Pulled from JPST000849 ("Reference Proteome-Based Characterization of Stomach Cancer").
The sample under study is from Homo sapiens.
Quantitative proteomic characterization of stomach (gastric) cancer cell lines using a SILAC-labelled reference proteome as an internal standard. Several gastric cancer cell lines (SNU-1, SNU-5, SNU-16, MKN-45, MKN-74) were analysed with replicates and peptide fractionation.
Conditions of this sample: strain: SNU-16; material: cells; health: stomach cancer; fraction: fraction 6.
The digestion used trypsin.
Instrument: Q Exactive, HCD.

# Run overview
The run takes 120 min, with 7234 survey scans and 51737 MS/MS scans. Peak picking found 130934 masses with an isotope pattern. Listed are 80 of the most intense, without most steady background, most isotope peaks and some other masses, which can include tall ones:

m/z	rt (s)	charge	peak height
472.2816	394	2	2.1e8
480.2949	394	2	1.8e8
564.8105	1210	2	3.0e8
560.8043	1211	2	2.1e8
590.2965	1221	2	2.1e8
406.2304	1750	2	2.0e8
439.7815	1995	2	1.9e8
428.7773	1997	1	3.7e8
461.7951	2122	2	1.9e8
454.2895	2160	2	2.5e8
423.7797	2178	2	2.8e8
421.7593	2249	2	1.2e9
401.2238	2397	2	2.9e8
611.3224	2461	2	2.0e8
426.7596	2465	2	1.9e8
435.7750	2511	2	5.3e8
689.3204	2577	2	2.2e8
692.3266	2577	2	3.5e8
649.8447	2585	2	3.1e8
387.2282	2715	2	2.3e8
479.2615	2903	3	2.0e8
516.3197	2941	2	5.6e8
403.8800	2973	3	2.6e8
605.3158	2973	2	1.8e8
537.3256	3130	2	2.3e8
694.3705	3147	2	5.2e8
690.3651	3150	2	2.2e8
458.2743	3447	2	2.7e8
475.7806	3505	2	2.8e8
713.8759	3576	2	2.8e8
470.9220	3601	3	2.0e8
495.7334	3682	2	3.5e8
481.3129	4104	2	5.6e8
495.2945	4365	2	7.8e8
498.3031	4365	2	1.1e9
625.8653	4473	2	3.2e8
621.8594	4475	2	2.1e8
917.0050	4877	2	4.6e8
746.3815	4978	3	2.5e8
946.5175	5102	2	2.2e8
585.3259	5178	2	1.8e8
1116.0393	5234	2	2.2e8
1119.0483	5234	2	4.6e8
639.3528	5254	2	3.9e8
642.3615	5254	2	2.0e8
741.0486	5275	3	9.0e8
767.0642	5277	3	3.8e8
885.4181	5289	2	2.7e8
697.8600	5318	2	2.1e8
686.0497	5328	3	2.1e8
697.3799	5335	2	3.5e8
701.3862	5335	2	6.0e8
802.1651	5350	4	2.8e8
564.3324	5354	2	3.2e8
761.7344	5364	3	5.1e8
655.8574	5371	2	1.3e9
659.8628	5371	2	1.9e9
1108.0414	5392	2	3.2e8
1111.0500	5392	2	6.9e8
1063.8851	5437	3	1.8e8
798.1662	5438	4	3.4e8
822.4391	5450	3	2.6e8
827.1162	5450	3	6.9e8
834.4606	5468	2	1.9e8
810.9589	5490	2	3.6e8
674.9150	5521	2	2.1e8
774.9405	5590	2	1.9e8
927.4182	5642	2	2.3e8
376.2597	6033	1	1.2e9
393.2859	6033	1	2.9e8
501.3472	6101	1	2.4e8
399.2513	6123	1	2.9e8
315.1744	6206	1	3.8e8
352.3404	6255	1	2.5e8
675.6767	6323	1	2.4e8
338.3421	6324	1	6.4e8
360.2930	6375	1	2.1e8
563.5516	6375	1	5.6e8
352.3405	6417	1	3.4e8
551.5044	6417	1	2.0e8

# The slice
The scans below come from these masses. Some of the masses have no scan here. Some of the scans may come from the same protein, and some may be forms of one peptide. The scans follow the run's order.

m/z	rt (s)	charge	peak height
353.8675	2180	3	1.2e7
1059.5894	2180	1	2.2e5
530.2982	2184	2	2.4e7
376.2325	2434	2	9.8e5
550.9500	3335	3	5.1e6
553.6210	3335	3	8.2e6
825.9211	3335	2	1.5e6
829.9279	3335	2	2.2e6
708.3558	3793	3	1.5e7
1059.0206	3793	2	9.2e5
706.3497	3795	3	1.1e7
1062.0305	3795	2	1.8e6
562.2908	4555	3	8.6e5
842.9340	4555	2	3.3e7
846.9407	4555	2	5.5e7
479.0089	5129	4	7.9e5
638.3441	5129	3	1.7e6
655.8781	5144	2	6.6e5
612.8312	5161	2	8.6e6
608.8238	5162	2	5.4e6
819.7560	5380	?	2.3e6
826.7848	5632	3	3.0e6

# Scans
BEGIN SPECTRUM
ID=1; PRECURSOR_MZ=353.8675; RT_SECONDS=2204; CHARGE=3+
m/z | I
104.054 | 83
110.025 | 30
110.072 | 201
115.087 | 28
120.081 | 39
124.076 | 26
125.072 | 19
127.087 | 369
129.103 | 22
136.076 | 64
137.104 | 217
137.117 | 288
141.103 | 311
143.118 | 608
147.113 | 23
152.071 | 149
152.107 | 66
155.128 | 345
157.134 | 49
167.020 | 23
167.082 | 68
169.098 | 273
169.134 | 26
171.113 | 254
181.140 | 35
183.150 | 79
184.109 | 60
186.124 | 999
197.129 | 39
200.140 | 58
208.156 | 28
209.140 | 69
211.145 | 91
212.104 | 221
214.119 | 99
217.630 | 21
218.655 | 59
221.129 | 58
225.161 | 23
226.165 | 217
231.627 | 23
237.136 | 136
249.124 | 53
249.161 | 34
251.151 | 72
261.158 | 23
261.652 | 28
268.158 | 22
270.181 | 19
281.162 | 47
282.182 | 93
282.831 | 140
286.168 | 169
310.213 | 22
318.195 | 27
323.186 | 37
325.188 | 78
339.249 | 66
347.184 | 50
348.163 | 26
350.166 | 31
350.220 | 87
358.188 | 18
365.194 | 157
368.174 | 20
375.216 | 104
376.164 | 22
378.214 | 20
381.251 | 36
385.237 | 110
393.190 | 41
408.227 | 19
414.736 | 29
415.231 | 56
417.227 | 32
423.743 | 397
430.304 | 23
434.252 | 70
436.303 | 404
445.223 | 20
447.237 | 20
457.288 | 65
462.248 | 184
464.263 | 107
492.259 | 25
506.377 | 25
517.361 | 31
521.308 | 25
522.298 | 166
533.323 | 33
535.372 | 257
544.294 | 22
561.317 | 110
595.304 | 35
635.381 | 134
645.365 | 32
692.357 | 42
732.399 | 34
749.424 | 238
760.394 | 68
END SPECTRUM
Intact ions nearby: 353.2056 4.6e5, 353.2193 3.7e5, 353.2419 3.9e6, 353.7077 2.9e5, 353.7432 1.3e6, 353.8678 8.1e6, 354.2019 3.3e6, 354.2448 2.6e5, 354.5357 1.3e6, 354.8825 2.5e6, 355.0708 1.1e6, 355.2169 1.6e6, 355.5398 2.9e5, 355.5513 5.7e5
Ions assigned:
y1 155.128
y2 286.168
y3 385.237
y4 522.298
y4++ 261.652
y5 635.381
y5++ 318.195
y6 749.424
y6++ 375.216
y7++ 423.743
y7+++ 282.831
b2 214.119
y1-H2O 137.117
y2-H2O 268.158
y6-NH3 732.399
y7-NH3++ 415.231
a2 186.124
int. PNL 325.188
int. LHV 350.220
int. NLH 365.194
int. HVM 368.174
int. PNLH 462.248
int. NLHV 464.263
int. PNLHV 561.317
int. PNLHVM 692.357
Imm-M 104.054
Imm-H 110.072
Proposed peptides:
1) NVPNLHVMK[Label:13C(6)15N(2)] [99%]
From: Small ribosomal subunit protein eS10 (RPS10, P46783) (or a close relative)

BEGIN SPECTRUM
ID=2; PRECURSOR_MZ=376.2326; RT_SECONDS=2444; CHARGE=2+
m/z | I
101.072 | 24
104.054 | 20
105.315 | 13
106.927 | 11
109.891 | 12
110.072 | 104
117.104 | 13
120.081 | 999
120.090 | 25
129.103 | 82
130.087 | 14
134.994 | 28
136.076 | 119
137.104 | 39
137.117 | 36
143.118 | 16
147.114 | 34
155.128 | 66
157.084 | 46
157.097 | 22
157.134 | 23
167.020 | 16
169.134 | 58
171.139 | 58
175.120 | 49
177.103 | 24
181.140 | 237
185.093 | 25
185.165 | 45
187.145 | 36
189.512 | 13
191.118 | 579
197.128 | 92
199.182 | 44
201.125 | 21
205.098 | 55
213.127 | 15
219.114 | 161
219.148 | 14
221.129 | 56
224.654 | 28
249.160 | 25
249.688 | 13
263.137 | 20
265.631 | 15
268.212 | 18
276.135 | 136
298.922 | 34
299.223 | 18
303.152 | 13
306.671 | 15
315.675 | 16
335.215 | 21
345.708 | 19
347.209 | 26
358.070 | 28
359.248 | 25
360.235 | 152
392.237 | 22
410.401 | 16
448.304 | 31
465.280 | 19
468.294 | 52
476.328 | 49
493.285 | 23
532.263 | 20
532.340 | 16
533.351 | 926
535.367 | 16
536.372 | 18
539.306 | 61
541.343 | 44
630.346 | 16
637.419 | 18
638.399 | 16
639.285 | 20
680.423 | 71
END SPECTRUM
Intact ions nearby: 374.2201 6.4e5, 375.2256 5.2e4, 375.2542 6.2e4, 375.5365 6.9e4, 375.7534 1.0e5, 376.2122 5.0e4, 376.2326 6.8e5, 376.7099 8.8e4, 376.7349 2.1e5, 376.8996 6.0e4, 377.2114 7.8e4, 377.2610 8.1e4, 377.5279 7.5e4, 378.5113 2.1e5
Ions assigned:
y1 181.140
y4 476.328
y5 533.351
y6 680.423
b2 219.114
b3 276.135
y3-H2O 359.248
y3-NH3 360.235
a2 191.118
int. GV-CO 129.103
int. GV 157.097
int. VP-CO 169.134
int. FG-CO 177.103
int. VP 197.128
int. FG 205.098
Imm-F 120.081
Proposed peptides:
1) AFGVPVR[Label:13C(6)] [90%]
From: Cyclin-dependent kinase 2 (CDK2, P24941)

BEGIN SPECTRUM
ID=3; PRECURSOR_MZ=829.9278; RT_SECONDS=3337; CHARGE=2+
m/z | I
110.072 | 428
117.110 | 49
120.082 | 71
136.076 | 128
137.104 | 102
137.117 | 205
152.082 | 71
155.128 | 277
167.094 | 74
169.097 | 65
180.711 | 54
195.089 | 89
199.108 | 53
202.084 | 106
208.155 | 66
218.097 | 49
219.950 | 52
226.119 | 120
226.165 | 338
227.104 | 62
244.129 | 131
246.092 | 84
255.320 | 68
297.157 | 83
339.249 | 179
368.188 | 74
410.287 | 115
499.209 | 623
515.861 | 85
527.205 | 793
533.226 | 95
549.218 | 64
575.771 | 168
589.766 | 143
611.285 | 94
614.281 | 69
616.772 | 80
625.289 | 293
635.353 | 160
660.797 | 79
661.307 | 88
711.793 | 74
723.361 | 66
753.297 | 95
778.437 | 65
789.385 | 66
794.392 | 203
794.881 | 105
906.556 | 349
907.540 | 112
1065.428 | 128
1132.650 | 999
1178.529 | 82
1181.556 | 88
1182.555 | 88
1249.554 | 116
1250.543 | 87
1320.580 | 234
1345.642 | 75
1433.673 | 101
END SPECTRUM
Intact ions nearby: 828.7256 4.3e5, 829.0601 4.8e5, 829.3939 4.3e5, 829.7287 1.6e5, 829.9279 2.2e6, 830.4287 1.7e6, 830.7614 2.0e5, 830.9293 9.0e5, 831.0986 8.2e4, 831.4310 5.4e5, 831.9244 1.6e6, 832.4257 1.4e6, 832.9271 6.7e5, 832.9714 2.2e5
Ions assigned:
y1 155.128
y2 226.165
y3 339.249
y4 410.287
y10 906.556
y12 1132.650
y13++ 635.353
b2 202.084
b5 527.205
b7 753.297
b11 1065.428
b11++ 533.226
b12 1178.529
b12++ 589.766
b13 1249.554
b13++ 625.289
b14 1320.580
b14++ 660.797
b15 1433.673
y1-H2O 137.117
y2-H2O 208.155
b13-NH3++ 616.772
a5 499.209
int. GH-CO 167.094
int. PA 169.097
int. GH 195.089
int. PE-CO 199.108
int. NM-CO 218.097
int. PE 227.104
int. NM 246.092
Imm-H 110.072
Proposed peptides:
1) SNMGHPEPASGLAALAK[Label:13C(6)15N(2)] [99%]
From: Fatty acid synthase (FASN, P49327)

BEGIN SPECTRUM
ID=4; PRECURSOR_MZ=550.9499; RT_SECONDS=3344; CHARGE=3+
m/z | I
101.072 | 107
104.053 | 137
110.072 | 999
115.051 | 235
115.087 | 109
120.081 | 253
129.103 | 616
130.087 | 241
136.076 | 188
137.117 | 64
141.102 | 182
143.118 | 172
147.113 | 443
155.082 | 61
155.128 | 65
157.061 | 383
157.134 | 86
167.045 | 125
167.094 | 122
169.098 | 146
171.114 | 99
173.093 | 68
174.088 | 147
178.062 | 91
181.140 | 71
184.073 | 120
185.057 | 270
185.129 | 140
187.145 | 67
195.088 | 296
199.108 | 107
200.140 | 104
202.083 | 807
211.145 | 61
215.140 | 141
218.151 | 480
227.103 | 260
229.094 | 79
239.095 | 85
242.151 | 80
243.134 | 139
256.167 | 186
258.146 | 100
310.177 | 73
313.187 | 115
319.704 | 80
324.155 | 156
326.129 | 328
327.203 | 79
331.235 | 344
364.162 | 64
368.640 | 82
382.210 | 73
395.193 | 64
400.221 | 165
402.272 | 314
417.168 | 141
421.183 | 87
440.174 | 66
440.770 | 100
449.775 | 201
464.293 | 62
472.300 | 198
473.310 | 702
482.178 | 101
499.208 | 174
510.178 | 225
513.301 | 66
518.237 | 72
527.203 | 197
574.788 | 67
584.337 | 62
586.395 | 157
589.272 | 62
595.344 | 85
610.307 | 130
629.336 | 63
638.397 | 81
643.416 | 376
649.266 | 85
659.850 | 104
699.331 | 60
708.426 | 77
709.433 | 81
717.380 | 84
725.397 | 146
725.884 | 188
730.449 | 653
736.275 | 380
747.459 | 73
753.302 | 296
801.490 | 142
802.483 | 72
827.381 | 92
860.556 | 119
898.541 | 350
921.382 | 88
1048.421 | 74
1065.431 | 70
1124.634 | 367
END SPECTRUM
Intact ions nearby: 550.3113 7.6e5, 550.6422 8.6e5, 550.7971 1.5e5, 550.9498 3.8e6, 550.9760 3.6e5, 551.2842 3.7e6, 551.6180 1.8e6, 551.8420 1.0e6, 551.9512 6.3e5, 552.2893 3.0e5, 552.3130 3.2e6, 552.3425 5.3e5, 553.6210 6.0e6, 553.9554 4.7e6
Against scan 3, this peptide measures about 8.01 Da lighter. Shared peaks include scan 3's b2, b5 and b7. Moved by the same mass: that scan's y1 to 147.113, y2 to 218.151, y3 to 331.235, y4 to 402.272, y10 to 898.541.
Ions assigned:
y1 147.113
y2 218.151
y3 331.235
y4 402.272
y5 473.310
y6 586.395
y7 643.416
y8 730.449
y9 801.490
y10 898.541
y10++ 449.775
y12 1124.634
b2 202.083
b5 527.203
b7 753.302
y1-H2O 129.103
y1-NH3 130.087
y2-H2O 200.140
y10-H2O++ 440.770
b2-H2O 184.073
b2-NH3 185.057
b5-NH3 510.178
b7-NH3 736.275
b7-NH3++ 368.640
b8-NH3++ 417.168
b11-NH3 1048.421
a2 174.088
a5 499.208
int. PA-CO 141.102
int. GL-CO 143.118
int. LA-CO 157.134
int. GH-CO 167.094
int. PA 169.098
int. GL 171.114
int. LA 185.129
int. GH 195.088
int. PE-CO 199.108
int. PE 227.103
int. GLA 242.151
int. LAA 256.167
int. SGL 258.146
int. GLAA 313.187
int. PEP 324.155
int. MGH 326.129
int. AALA 327.203
int. HPE 364.162
int. PEPA 395.193
int. GHPE 421.183
int. NMGH 440.174
Imm-M 104.053
Imm-H 110.072
Proposed peptides:
1) SNMGHPEPASGLAALAK [99%]
From: Fatty acid synthase (FASN, P49327)

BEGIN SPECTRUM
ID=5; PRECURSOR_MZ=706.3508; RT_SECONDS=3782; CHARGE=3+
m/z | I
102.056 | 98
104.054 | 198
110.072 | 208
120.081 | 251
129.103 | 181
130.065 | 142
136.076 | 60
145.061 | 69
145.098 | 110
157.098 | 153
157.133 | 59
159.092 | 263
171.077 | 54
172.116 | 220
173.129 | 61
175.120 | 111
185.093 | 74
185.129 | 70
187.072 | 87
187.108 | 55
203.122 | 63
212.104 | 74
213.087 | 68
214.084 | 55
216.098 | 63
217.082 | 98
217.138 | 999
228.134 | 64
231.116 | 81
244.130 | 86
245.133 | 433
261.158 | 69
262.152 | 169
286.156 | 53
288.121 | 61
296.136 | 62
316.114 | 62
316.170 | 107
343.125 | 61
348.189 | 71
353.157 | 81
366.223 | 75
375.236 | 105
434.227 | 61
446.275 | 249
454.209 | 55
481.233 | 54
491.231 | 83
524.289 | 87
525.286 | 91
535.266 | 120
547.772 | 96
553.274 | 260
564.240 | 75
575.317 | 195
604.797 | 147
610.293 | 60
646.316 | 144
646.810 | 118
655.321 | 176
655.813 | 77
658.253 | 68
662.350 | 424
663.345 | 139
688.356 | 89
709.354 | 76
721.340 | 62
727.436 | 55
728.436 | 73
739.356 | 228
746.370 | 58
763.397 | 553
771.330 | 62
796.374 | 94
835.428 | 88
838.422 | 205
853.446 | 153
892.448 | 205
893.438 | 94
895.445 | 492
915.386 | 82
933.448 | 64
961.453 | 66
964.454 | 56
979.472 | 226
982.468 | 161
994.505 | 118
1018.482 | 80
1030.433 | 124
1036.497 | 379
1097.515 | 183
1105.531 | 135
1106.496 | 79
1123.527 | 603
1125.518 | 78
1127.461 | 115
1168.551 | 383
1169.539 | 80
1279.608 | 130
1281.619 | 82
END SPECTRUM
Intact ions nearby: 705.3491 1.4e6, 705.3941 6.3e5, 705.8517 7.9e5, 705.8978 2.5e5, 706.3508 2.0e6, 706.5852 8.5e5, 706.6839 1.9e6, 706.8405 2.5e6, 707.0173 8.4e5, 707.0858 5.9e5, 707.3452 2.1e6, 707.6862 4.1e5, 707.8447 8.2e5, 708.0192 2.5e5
Ions assigned:
y1 175.120
y2 262.152
y3 375.236
y4 446.275
y5 575.317
y6 662.350
y7 763.397
y8 892.448
y9 979.472
y10 1036.497
y11 1123.527
y13 1279.608
b3 296.136
b5 454.209
b6 553.274
b7 739.356
b8 838.422
b9 895.445
y7-NH3 746.370
y9-H2O 961.453
y9-H2O++ 481.233
y10-H2O 1018.482
y11-NH3 1106.496
b6-H2O 535.266
b7-H2O 721.340
int. GV-CO 129.103
int. SG 145.061
int. GV 157.098
int. AL-CO 157.133
int. AL 185.129
int. VS 187.108
int. SE 217.082
int. GVS 244.130
int. VW 286.156
int. SEA 288.121
Imm-E 102.056
Imm-H 110.072
Imm-W 159.092
Proposed peptides:
1) GTHTGVWVGVSGSETSEALSR [99%]
From: Fatty acid synthase (FASN, P49327)

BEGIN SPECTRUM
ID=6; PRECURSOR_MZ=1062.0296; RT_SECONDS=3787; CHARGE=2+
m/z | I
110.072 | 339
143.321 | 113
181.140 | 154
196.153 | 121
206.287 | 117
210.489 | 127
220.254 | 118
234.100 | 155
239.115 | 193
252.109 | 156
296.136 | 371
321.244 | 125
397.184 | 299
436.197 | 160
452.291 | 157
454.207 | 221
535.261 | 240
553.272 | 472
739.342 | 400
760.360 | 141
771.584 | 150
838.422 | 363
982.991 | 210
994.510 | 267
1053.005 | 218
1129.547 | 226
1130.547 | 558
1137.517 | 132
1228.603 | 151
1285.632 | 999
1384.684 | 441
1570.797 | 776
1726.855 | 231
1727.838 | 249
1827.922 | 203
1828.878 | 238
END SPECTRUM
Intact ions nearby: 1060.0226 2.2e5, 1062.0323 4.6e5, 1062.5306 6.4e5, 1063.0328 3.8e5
Relative to scan 5, the neutral mass is about 6.01 Da heavier. Recurring here: scan 5's b3, b5, b6, b7 and b8. Shifted by that mass: that scan's y1 to 181.140, y4 to 452.291, y11 to 1129.547, y13 to 1285.632.
Ions assigned:
y1 181.140
y4 452.291
y11 1129.547
y12 1228.603
y13 1285.632
y14 1384.684
y15 1570.797
y17 1726.855
y18 1827.922
y19++ 982.991
b3 296.136
b4 397.184
b5 454.207
b6 553.272
b7 739.342
b8 838.422
b10 994.510
b5-H2O 436.197
b6-H2O 535.261
p-H2O++ 1053.005
int. TH 239.115
Imm-H 110.072
Proposed peptides:
1) GTHTGVWVGVSGSETSEALSR[Label:13C(6)] [99%]
From: Fatty acid synthase (FASN, P49327)

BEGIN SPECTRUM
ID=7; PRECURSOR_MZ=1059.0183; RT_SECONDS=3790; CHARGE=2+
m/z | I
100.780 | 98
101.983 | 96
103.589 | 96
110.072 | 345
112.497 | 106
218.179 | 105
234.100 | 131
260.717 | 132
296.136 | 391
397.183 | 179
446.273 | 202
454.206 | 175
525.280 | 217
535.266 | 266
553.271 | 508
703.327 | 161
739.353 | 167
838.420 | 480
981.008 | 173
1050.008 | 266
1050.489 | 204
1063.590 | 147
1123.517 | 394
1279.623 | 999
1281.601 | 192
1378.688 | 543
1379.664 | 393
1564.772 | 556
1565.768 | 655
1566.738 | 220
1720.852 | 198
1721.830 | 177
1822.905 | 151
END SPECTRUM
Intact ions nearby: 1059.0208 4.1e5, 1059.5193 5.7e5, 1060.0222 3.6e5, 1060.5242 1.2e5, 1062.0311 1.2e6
The same neutral mass as scan 5, in a different charge state and at about the same time. Recurring here: scan 5's b3, b5, b6, b7, b8, y4, y11 and y13.
Ions assigned:
y4 446.273
y11 1123.517
y13 1279.623
y14 1378.688
y15 1564.772
y17 1720.852
b3 296.136
b4 397.183
b5 454.206
b6 553.271
b7 739.353
b8 838.420
b6-H2O 535.266
a6 525.280
p-H2O++ 1050.008
p-NH3++ 1050.489
Imm-H 110.072
y15 isotope 1565.768
Proposed peptides:
1) GTHTGVWVGVSGSETSEALSR [90%]
From: Fatty acid synthase (FASN, P49327)

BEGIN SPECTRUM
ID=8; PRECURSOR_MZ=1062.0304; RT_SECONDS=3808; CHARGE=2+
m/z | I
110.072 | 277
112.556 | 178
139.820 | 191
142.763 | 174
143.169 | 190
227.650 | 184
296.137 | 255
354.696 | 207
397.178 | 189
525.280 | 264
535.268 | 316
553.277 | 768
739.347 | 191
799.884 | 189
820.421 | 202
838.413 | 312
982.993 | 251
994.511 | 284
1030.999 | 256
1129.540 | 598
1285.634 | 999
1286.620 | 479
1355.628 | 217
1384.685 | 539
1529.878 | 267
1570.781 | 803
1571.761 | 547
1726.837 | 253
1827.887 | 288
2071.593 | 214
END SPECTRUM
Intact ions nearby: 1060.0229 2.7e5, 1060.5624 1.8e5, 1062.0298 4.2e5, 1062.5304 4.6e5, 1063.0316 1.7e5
Same precursor as scan 6 and at about the same time. Recurring here: scan 6's b10, y11, y13, y14, y15, y17, y18 and y19++.
Ions assigned:
y11 1129.540
y13 1285.634
y14 1384.685
y15 1570.781
y17 1726.837
y18 1827.887
y19++ 982.993
b3 296.137
b4 397.178
b6 553.277
b7 739.347
b8 838.413
b10 994.511
b6-H2O 535.268
b8-H2O 820.421
a6 525.280
Imm-H 110.072
Proposed peptides:
1) GTHTGVWVGVSGSETSEALSR[Label:13C(6)] [90%]
From: Fatty acid synthase (FASN, P49327)

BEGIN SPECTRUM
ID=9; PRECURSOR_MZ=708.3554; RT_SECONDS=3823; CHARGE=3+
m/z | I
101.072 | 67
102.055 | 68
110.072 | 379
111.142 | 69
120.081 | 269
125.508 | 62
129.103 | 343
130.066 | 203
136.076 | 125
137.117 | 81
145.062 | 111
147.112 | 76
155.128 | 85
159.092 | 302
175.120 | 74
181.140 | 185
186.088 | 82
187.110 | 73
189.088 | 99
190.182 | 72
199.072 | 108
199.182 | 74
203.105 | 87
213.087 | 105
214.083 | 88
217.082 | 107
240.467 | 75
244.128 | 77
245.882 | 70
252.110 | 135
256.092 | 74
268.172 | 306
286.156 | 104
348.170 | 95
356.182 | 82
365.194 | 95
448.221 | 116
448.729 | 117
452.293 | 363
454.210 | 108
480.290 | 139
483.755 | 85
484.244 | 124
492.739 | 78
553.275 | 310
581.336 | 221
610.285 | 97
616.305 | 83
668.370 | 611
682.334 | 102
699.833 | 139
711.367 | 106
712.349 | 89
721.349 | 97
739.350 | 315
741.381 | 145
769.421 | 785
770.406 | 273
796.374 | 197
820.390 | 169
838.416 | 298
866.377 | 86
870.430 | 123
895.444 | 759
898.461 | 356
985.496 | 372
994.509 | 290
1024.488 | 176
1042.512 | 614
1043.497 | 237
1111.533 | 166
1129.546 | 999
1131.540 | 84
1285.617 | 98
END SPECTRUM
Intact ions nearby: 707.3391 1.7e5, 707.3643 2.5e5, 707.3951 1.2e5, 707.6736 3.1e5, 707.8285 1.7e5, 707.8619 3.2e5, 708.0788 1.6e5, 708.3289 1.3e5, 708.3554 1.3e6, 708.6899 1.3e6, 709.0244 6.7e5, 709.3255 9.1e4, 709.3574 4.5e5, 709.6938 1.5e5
The same neutral mass as scan 6, in a different charge state. Shared peaks include scan 6's b6, b7, b8, b10, y1, y4, y11 and y13.
Ions assigned:
y1 181.140
y2 268.172
y4 452.293
y5 581.336
y6 668.370
y7 769.421
y8 898.461
y9 985.496
y10 1042.512
y11 1129.546
y13 1285.617
b5 454.210
b6 553.275
b7 739.350
b8 838.416
b9 895.444
b9++ 448.221
b10 994.509
y9-H2O++ 484.244
y10-H2O 1024.488
y11-H2O 1111.533
b7-H2O 721.349
int. SG 145.062
int. VS 187.110
int. TS 189.088
int. SE-H2O 199.072
int. SE 217.082
int. GVS 244.128
int. VW 286.156
Imm-E 102.055
Imm-H 110.072
Imm-W 159.092
Proposed peptides:
1) GTHTGVWVGVSGSETSEALSR[Label:13C(6)] [99%]
From: Fatty acid synthase (FASN, P49327)

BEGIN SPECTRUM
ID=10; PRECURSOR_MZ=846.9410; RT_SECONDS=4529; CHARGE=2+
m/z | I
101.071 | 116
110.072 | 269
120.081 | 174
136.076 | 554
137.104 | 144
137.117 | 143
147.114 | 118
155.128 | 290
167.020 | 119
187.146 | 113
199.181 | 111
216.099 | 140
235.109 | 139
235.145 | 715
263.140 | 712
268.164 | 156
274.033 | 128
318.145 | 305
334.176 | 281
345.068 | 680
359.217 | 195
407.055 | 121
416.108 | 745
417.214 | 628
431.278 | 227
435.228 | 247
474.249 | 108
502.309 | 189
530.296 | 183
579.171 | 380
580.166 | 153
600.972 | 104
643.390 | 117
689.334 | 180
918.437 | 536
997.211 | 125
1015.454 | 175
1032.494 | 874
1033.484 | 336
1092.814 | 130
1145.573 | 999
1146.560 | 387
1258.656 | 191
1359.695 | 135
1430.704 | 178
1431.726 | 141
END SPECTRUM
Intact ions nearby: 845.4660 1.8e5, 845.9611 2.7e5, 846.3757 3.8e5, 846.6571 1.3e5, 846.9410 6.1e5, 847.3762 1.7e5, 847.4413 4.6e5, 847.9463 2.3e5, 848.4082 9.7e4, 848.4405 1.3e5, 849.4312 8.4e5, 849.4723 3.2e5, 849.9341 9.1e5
Ions assigned:
y1 155.128
y3 359.217
y4 474.249
y6 689.334
y9 918.437
y10 1032.494
y11 1145.573
y12 1258.656
y13 1359.695
b2 263.140
b3 334.176
b4 435.228
y1-H2O 137.117
y10-NH3 1015.454
b4-H2O 417.214
b5-H2O 530.296
b6-H2O 643.390
a2 235.145
int. TN 216.099
int. YA 235.109
Imm-F 120.081
Imm-Y 136.076
Proposed peptides:
1) VYATILNAGTNTDGFK[Label:13C(6)15N(2)] [99%]
From: Fatty acid synthase (FASN, P49327)

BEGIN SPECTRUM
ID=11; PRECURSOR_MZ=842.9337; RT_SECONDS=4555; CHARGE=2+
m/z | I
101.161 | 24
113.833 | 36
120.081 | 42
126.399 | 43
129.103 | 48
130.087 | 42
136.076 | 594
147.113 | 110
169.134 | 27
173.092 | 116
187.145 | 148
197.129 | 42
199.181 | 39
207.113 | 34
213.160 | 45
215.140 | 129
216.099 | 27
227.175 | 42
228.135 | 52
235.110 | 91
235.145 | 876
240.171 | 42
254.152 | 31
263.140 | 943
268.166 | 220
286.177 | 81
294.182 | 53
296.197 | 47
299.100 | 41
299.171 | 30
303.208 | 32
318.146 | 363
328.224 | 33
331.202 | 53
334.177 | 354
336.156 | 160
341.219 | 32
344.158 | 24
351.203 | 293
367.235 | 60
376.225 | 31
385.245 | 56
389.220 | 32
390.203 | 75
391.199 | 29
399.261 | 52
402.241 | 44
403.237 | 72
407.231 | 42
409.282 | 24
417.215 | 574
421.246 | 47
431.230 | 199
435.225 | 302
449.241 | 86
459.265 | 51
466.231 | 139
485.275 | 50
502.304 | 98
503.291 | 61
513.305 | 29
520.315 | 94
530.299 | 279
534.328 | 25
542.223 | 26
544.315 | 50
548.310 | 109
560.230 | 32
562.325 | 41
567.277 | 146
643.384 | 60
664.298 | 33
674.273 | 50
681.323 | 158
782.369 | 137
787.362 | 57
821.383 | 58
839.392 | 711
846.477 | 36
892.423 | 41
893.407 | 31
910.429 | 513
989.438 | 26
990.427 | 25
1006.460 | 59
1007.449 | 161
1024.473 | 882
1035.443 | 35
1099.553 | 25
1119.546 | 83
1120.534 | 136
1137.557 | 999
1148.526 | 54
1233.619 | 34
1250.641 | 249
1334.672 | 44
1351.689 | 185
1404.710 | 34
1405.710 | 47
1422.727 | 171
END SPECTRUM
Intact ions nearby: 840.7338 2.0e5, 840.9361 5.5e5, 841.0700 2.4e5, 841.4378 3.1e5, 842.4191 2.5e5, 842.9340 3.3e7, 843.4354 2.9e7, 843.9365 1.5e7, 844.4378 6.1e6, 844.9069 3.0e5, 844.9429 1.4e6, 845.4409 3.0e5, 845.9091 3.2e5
Against scan 10, the neutral mass is about 8.01 Da lighter. The peaks in common include that scan's b2, b3 and b4. Shifted by that mass: that scan's y1 to 147.113, y3 to 351.203, y4 to 466.231, y6 to 681.323, y9 to 910.429.
Ions assigned:
y1 147.113
y2 294.182
y3 351.203
y4 466.231
y5 567.277
y6 681.323
y7 782.369
y8 839.392
y9 910.429
y10 1024.473
y11 1137.557
y12 1250.641
y13 1351.689
y14 1422.727
b2 263.140
b3 334.177
b4 435.225
b5 548.310
b8 846.477
b13 1334.672
y1-H2O 129.103
y1-NH3 130.087
y6-NH3 664.298
y8-H2O 821.383
y9-H2O 892.423
y9-NH3 893.407
y10-H2O 1006.460
y10-NH3 1007.449
y11-H2O 1119.546
y11-NH3 1120.534
y12-NH3 1233.619
y14-H2O 1404.710
y14-NH3 1405.710
b4-H2O 417.215
b5-H2O 530.299
b6-H2O 643.384
a2 235.145
a4 407.231
a5 520.315
int. AT 173.092
int. TI-CO 187.145
int. TI-H2O 197.129
int. IL-CO 199.181
int. YA-CO 207.113
int. TI 215.140
int. TN 216.099
int. IL 227.175
int. LN 228.135
int. YA 235.110
int. ATI-H2O 268.166
int. ATI 286.177
int. LNA 299.171
int. YAT-H2O 318.146
int. TIL 328.224
int. YAT 336.156
int. ILN 341.219
int. NAGT 344.158
int. ATIL 399.261
int. YATI 449.241
Imm-F 120.081
Imm-Y 136.076
Proposed peptides:
1) VYATILNAGTNTDGFK [99%]
From: Fatty acid synthase (FASN, P49327)

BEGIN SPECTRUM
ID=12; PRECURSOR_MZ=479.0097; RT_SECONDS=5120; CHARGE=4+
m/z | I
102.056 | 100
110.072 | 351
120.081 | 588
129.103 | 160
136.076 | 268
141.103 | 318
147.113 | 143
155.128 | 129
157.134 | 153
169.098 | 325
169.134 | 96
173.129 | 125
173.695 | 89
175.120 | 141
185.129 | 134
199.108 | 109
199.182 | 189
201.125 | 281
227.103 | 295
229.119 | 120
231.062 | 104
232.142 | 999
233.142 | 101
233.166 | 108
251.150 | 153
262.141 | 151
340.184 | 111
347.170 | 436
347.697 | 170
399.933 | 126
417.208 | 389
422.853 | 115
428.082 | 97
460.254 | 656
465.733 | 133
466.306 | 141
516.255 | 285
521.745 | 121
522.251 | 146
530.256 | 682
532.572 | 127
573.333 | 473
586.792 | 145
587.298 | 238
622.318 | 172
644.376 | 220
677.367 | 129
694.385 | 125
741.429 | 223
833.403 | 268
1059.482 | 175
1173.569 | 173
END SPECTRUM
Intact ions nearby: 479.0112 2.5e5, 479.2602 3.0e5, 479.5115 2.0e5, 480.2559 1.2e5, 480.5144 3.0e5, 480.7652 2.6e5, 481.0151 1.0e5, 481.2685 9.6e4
Ions assigned:
y1 175.120
y2 232.142
y3 347.170
y4 460.254
y5 573.333
y6 644.376
y7 741.429
b2 251.150
b5 622.318
b7 833.403
b7++ 417.208
b8++ 465.733
b9++ 530.256
b10++ 586.792
b2-H2O 233.142
b9-NH3++ 521.745
int. PA-CO 141.103
int. AL-CO 157.134
int. PA 169.098
int. AL 185.129
int. PE-CO 199.108
int. LD-CO 201.125
int. PE 227.103
int. LD 229.119
Imm-E 102.056
Imm-H 110.072
Imm-F 120.081
b9-NH3++ isotope 522.251
Proposed peptides:
1) LHFHSPNPEIPALLDGR [99%]
From: Fatty acid synthase (FASN, P49327)

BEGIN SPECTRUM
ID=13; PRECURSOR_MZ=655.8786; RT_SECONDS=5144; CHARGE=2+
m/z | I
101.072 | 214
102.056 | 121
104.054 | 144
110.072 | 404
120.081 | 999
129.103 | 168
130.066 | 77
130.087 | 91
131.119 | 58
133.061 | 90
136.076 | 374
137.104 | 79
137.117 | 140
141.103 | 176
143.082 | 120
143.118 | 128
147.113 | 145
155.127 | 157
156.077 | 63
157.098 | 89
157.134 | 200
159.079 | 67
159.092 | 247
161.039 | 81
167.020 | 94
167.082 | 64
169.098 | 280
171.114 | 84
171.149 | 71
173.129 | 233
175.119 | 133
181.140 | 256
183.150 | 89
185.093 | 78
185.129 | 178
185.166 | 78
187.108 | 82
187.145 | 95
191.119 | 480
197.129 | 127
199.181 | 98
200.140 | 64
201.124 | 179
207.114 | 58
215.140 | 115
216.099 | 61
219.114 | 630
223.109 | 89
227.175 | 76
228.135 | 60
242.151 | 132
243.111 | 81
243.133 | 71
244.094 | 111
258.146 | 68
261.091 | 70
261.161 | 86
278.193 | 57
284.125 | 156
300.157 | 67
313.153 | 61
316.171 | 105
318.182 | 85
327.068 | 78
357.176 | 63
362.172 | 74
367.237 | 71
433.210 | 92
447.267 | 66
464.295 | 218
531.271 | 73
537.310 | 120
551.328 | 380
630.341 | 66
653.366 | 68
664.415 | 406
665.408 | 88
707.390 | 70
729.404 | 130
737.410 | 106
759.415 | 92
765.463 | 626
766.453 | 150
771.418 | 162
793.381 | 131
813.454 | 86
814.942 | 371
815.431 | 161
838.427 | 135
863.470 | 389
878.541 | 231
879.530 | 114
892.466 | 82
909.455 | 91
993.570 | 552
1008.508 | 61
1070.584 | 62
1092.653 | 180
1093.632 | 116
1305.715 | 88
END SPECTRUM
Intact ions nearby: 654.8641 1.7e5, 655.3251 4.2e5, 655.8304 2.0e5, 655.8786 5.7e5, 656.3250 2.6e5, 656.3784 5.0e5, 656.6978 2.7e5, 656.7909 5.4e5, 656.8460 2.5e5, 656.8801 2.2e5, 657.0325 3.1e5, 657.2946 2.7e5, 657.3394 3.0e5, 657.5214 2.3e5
Ions assigned:
y1 181.140
y3 367.237
y4 464.295
y5 551.328
y6 664.415
y7 765.463
y8 878.541
y9 993.570
y10 1092.653
b2 219.114
b3 318.182
b4 433.210
y4-NH3 447.267
a2 191.119
int. FVD 362.172
Imm-F 120.081
Proposed peptides:
1) AFVDLTLSPSVR[Label:13C(6)] [99%]
From: Solute carrier family 12 member 9 (SLC12A9, Q9BXP2)

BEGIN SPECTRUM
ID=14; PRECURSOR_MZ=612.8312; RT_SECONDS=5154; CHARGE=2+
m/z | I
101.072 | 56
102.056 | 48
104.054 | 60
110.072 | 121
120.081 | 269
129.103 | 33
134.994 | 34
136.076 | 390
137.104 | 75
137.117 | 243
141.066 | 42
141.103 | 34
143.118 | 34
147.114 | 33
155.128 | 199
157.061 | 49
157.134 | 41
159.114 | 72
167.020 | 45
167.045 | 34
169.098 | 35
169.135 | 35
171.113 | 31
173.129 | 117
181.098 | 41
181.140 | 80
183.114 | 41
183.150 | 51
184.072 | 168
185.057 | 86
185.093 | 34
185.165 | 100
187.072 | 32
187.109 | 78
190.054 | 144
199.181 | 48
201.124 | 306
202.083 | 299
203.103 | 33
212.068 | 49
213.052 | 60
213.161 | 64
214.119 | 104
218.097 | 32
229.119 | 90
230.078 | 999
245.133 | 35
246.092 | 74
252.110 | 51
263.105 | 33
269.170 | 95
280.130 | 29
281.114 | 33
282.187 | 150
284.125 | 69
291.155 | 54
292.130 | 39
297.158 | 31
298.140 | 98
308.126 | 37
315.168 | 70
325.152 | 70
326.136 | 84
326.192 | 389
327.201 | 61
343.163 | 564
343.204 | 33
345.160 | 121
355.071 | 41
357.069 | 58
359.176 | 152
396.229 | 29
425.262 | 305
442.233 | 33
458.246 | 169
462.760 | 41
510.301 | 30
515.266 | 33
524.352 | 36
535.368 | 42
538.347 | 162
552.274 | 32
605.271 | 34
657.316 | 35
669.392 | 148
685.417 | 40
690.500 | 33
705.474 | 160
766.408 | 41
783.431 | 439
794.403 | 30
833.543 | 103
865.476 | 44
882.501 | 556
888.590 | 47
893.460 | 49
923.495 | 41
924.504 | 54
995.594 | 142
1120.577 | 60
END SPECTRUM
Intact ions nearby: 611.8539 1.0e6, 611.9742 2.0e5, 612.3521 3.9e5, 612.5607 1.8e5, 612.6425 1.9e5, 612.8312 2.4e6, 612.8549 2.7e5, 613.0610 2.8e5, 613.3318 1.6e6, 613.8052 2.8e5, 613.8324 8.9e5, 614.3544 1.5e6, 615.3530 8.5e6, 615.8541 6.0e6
Ions assigned:
y1 155.128
y2 269.170
y3 326.192
y4 425.262
y5 538.347
y6 669.392
y7 783.431
y8 882.501
y9 995.594
b2 230.078
b3 343.163
b4 442.233
y1-H2O 137.117
y7-NH3 766.408
y8-NH3 865.476
b2-H2O 212.068
b2-NH3 213.052
b3-H2O 325.152
b3-NH3 326.136
a2 202.083
a3 315.168
int. IV-CO 185.165
int. DI-CO 201.124
int. IV 213.161
int. VN 214.119
int. NM-CO 218.097
int. DI 229.119
int. ML 245.133
int. NM 246.092
int. VNM 345.160
int. NML 359.176
int. IVNM 458.246
Imm-M 104.054
Proposed peptides:
1) NDIVNMLVGNK[Label:13C(6)15N(2)] [99%]
From: Ras-related protein Rab-18 (RAB18, Q9NP72)

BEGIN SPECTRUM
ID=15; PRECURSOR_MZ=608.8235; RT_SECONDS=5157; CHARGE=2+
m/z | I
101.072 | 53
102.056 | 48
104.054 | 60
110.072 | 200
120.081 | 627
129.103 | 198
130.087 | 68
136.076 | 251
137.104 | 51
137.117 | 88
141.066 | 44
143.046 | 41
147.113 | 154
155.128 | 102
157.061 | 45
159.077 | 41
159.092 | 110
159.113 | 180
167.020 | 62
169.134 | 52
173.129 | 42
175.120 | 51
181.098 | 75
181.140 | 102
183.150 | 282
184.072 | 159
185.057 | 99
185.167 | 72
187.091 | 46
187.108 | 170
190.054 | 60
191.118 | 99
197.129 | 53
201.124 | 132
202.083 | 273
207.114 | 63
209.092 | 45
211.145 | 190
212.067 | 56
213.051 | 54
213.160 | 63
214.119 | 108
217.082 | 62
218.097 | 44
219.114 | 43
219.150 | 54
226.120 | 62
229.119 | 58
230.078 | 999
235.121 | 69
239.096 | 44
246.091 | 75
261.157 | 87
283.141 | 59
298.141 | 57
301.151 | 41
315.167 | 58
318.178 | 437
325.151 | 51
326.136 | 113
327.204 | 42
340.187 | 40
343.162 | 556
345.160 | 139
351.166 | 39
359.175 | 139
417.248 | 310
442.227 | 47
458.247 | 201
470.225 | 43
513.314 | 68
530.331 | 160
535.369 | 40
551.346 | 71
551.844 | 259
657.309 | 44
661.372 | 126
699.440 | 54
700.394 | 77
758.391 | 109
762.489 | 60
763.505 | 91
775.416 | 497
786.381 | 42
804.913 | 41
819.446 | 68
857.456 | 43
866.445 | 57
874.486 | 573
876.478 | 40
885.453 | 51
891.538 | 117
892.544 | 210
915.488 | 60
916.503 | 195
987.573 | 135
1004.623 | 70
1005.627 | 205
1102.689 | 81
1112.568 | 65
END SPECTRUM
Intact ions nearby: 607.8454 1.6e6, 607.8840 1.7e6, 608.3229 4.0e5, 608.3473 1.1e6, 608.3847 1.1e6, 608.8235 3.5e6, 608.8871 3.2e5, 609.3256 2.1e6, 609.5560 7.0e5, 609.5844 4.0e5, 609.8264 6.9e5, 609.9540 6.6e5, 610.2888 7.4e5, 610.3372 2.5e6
Relative to scan 14, the neutral mass is about 8.02 Da lighter. The peaks in common include scan 14's b2, b3 and b4. Shifted by that mass: that scan's y1 to 147.113, y2 to 261.157, y3 to 318.178, y4 to 417.248, y5 to 530.331.
Ions assigned:
y1 147.113
y2 261.157
y3 318.178
y4 417.248
y5 530.331
y6 661.372
y7 775.416
y8 874.486
y9 987.573
b2 230.078
b3 343.162
b4 442.227
y1-H2O 129.103
y1-NH3 130.087
y3-NH3 301.151
y7-NH3 758.391
y8-NH3 857.456
b2-H2O 212.067
b2-NH3 213.051
b3-H2O 325.151
b3-NH3 326.136
a2 202.083
a3 315.167
int. IV-CO 185.167
int. DI-CO 201.124
int. IV 213.160
int. VN 214.119
int. NM-CO 218.097
int. DI 229.119
int. NM 246.091
int. IVN 327.204
int. VNM 345.160
int. NML 359.175
int. IVNM 458.247
Imm-M 104.054
Proposed peptides:
1) NDIVNMLVGNK [99%]
From: Ras-related protein Rab-18 (RAB18, Q9NP72)

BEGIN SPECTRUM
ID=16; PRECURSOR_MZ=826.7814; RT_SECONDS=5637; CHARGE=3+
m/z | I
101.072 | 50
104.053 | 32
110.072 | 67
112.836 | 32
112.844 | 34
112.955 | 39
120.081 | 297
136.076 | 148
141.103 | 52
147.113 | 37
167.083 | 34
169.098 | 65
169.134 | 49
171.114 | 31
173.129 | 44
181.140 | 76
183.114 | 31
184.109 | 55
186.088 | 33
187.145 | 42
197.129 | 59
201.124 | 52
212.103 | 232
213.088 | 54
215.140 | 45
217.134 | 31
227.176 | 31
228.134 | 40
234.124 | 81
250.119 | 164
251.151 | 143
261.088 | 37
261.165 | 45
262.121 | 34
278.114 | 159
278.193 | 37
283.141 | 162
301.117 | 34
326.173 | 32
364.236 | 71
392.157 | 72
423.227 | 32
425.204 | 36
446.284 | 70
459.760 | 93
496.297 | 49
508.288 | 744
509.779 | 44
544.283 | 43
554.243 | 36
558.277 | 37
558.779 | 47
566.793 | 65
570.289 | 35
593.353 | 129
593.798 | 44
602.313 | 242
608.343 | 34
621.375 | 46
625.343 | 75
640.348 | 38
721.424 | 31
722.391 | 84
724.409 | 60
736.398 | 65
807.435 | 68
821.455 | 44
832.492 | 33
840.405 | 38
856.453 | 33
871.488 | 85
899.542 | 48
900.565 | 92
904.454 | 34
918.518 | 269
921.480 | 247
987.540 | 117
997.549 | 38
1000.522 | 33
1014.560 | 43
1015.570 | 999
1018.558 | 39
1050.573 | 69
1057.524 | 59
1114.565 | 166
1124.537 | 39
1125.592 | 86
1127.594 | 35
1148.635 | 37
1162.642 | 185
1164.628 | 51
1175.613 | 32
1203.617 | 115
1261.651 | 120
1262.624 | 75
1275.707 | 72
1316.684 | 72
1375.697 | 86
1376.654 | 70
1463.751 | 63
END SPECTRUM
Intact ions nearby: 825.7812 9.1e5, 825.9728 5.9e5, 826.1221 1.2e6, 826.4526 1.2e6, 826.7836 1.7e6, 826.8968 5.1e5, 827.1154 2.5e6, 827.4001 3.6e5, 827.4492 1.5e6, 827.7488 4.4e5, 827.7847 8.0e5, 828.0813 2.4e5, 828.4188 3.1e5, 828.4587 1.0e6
Ions assigned:
y1 181.140
y2 278.193
y4 446.284
y5 593.353
y6 722.391
y7 821.455
y8 918.518
y8++ 459.760
y9 1015.570
y10 1162.642
y11 1275.707
b2 251.151
b3 364.236
b5 508.288
b6 621.375
b7 736.398
b8 807.435
b9 921.480
b10++ 509.779
b11++ 566.793
b12 1203.617
b12++ 602.313
b13 1316.684
b14 1463.751
y2-NH3 261.165
y9-H2O 997.549
b4-H2O++ 217.134
b9-NH3 904.454
b10-H2O 1000.522
b11-H2O 1114.565
b11-NH3++ 558.277
b12-NH3++ 593.798
a12 1175.613
int. PA-CO 141.103
int. PA 169.098
int. PV-CO 169.134
int. GI 171.114
int. LS-CO 173.129
int. LS-H2O 183.114
int. NP-CO 184.109
int. AN 186.088
int. PV 197.129
int. LS 201.124
int. NP 212.103
int. ANP 283.141
int. DAN 301.117
int. PVE 326.173
int. PPVE 423.227
int. PNALFP 640.348
Imm-H 110.072
Imm-F 120.081
b11-NH3++ isotope 558.779
Proposed peptides:
1) LHLSGIDANPNALFPPVEFPAPR[Label:13C(6)] [99%]
From: Fatty acid synthase (FASN, P49327)

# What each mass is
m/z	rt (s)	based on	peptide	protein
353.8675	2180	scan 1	NVPNLHVMK[Label:13C(6)15N(2)]	RPS10 (or a close relative)
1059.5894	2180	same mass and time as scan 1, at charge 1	NVPNLHVMK[Label:13C(6)15N(2)]	RPS10 (or a close relative)
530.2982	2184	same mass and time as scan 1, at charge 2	NVPNLHVMK[Label:13C(6)15N(2)]	RPS10 (or a close relative)
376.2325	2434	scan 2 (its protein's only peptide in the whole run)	AFGVPVR[Label:13C(6)]	CDK2 (rests on one peptide)
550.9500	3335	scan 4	SNMGHPEPASGLAALAK	FASN
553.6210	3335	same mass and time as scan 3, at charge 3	SNMGHPEPASGLAALAK[Label:13C(6)15N(2)]	FASN
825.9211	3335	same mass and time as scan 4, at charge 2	SNMGHPEPASGLAALAK	FASN
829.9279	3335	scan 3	SNMGHPEPASGLAALAK[Label:13C(6)15N(2)]	FASN
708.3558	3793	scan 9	GTHTGVWVGVSGSETSEALSR[Label:13C(6)]	FASN
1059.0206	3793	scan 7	GTHTGVWVGVSGSETSEALSR	FASN
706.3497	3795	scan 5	GTHTGVWVGVSGSETSEALSR	FASN
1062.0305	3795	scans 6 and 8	GTHTGVWVGVSGSETSEALSR[Label:13C(6)]	FASN
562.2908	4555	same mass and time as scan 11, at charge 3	VYATILNAGTNTDGFK	FASN
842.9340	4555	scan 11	VYATILNAGTNTDGFK	FASN
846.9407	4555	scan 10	VYATILNAGTNTDGFK[Label:13C(6)15N(2)]	FASN
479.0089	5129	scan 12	LHFHSPNPEIPALLDGR	FASN
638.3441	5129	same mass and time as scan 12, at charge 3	LHFHSPNPEIPALLDGR	FASN
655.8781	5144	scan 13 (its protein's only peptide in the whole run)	AFVDLTLSPSVR[Label:13C(6)]	SLC12A9 (rests on one peptide)
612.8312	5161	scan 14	NDIVNMLVGNK[Label:13C(6)15N(2)]	RAB18
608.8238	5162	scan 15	NDIVNMLVGNK	RAB18
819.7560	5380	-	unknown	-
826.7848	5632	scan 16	LHLSGIDANPNALFPPVEFPAPR[Label:13C(6)]	FASN

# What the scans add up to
- Scans 3, 4, 5, 6, 7, 8, 9, 10, 11, 12 and 16: 5 peptides of Fatty acid synthase (FASN, P49327). These scans cover residues 102-122, 242-257, 327-343, 357-373 and 803-825 of its 2511 residues.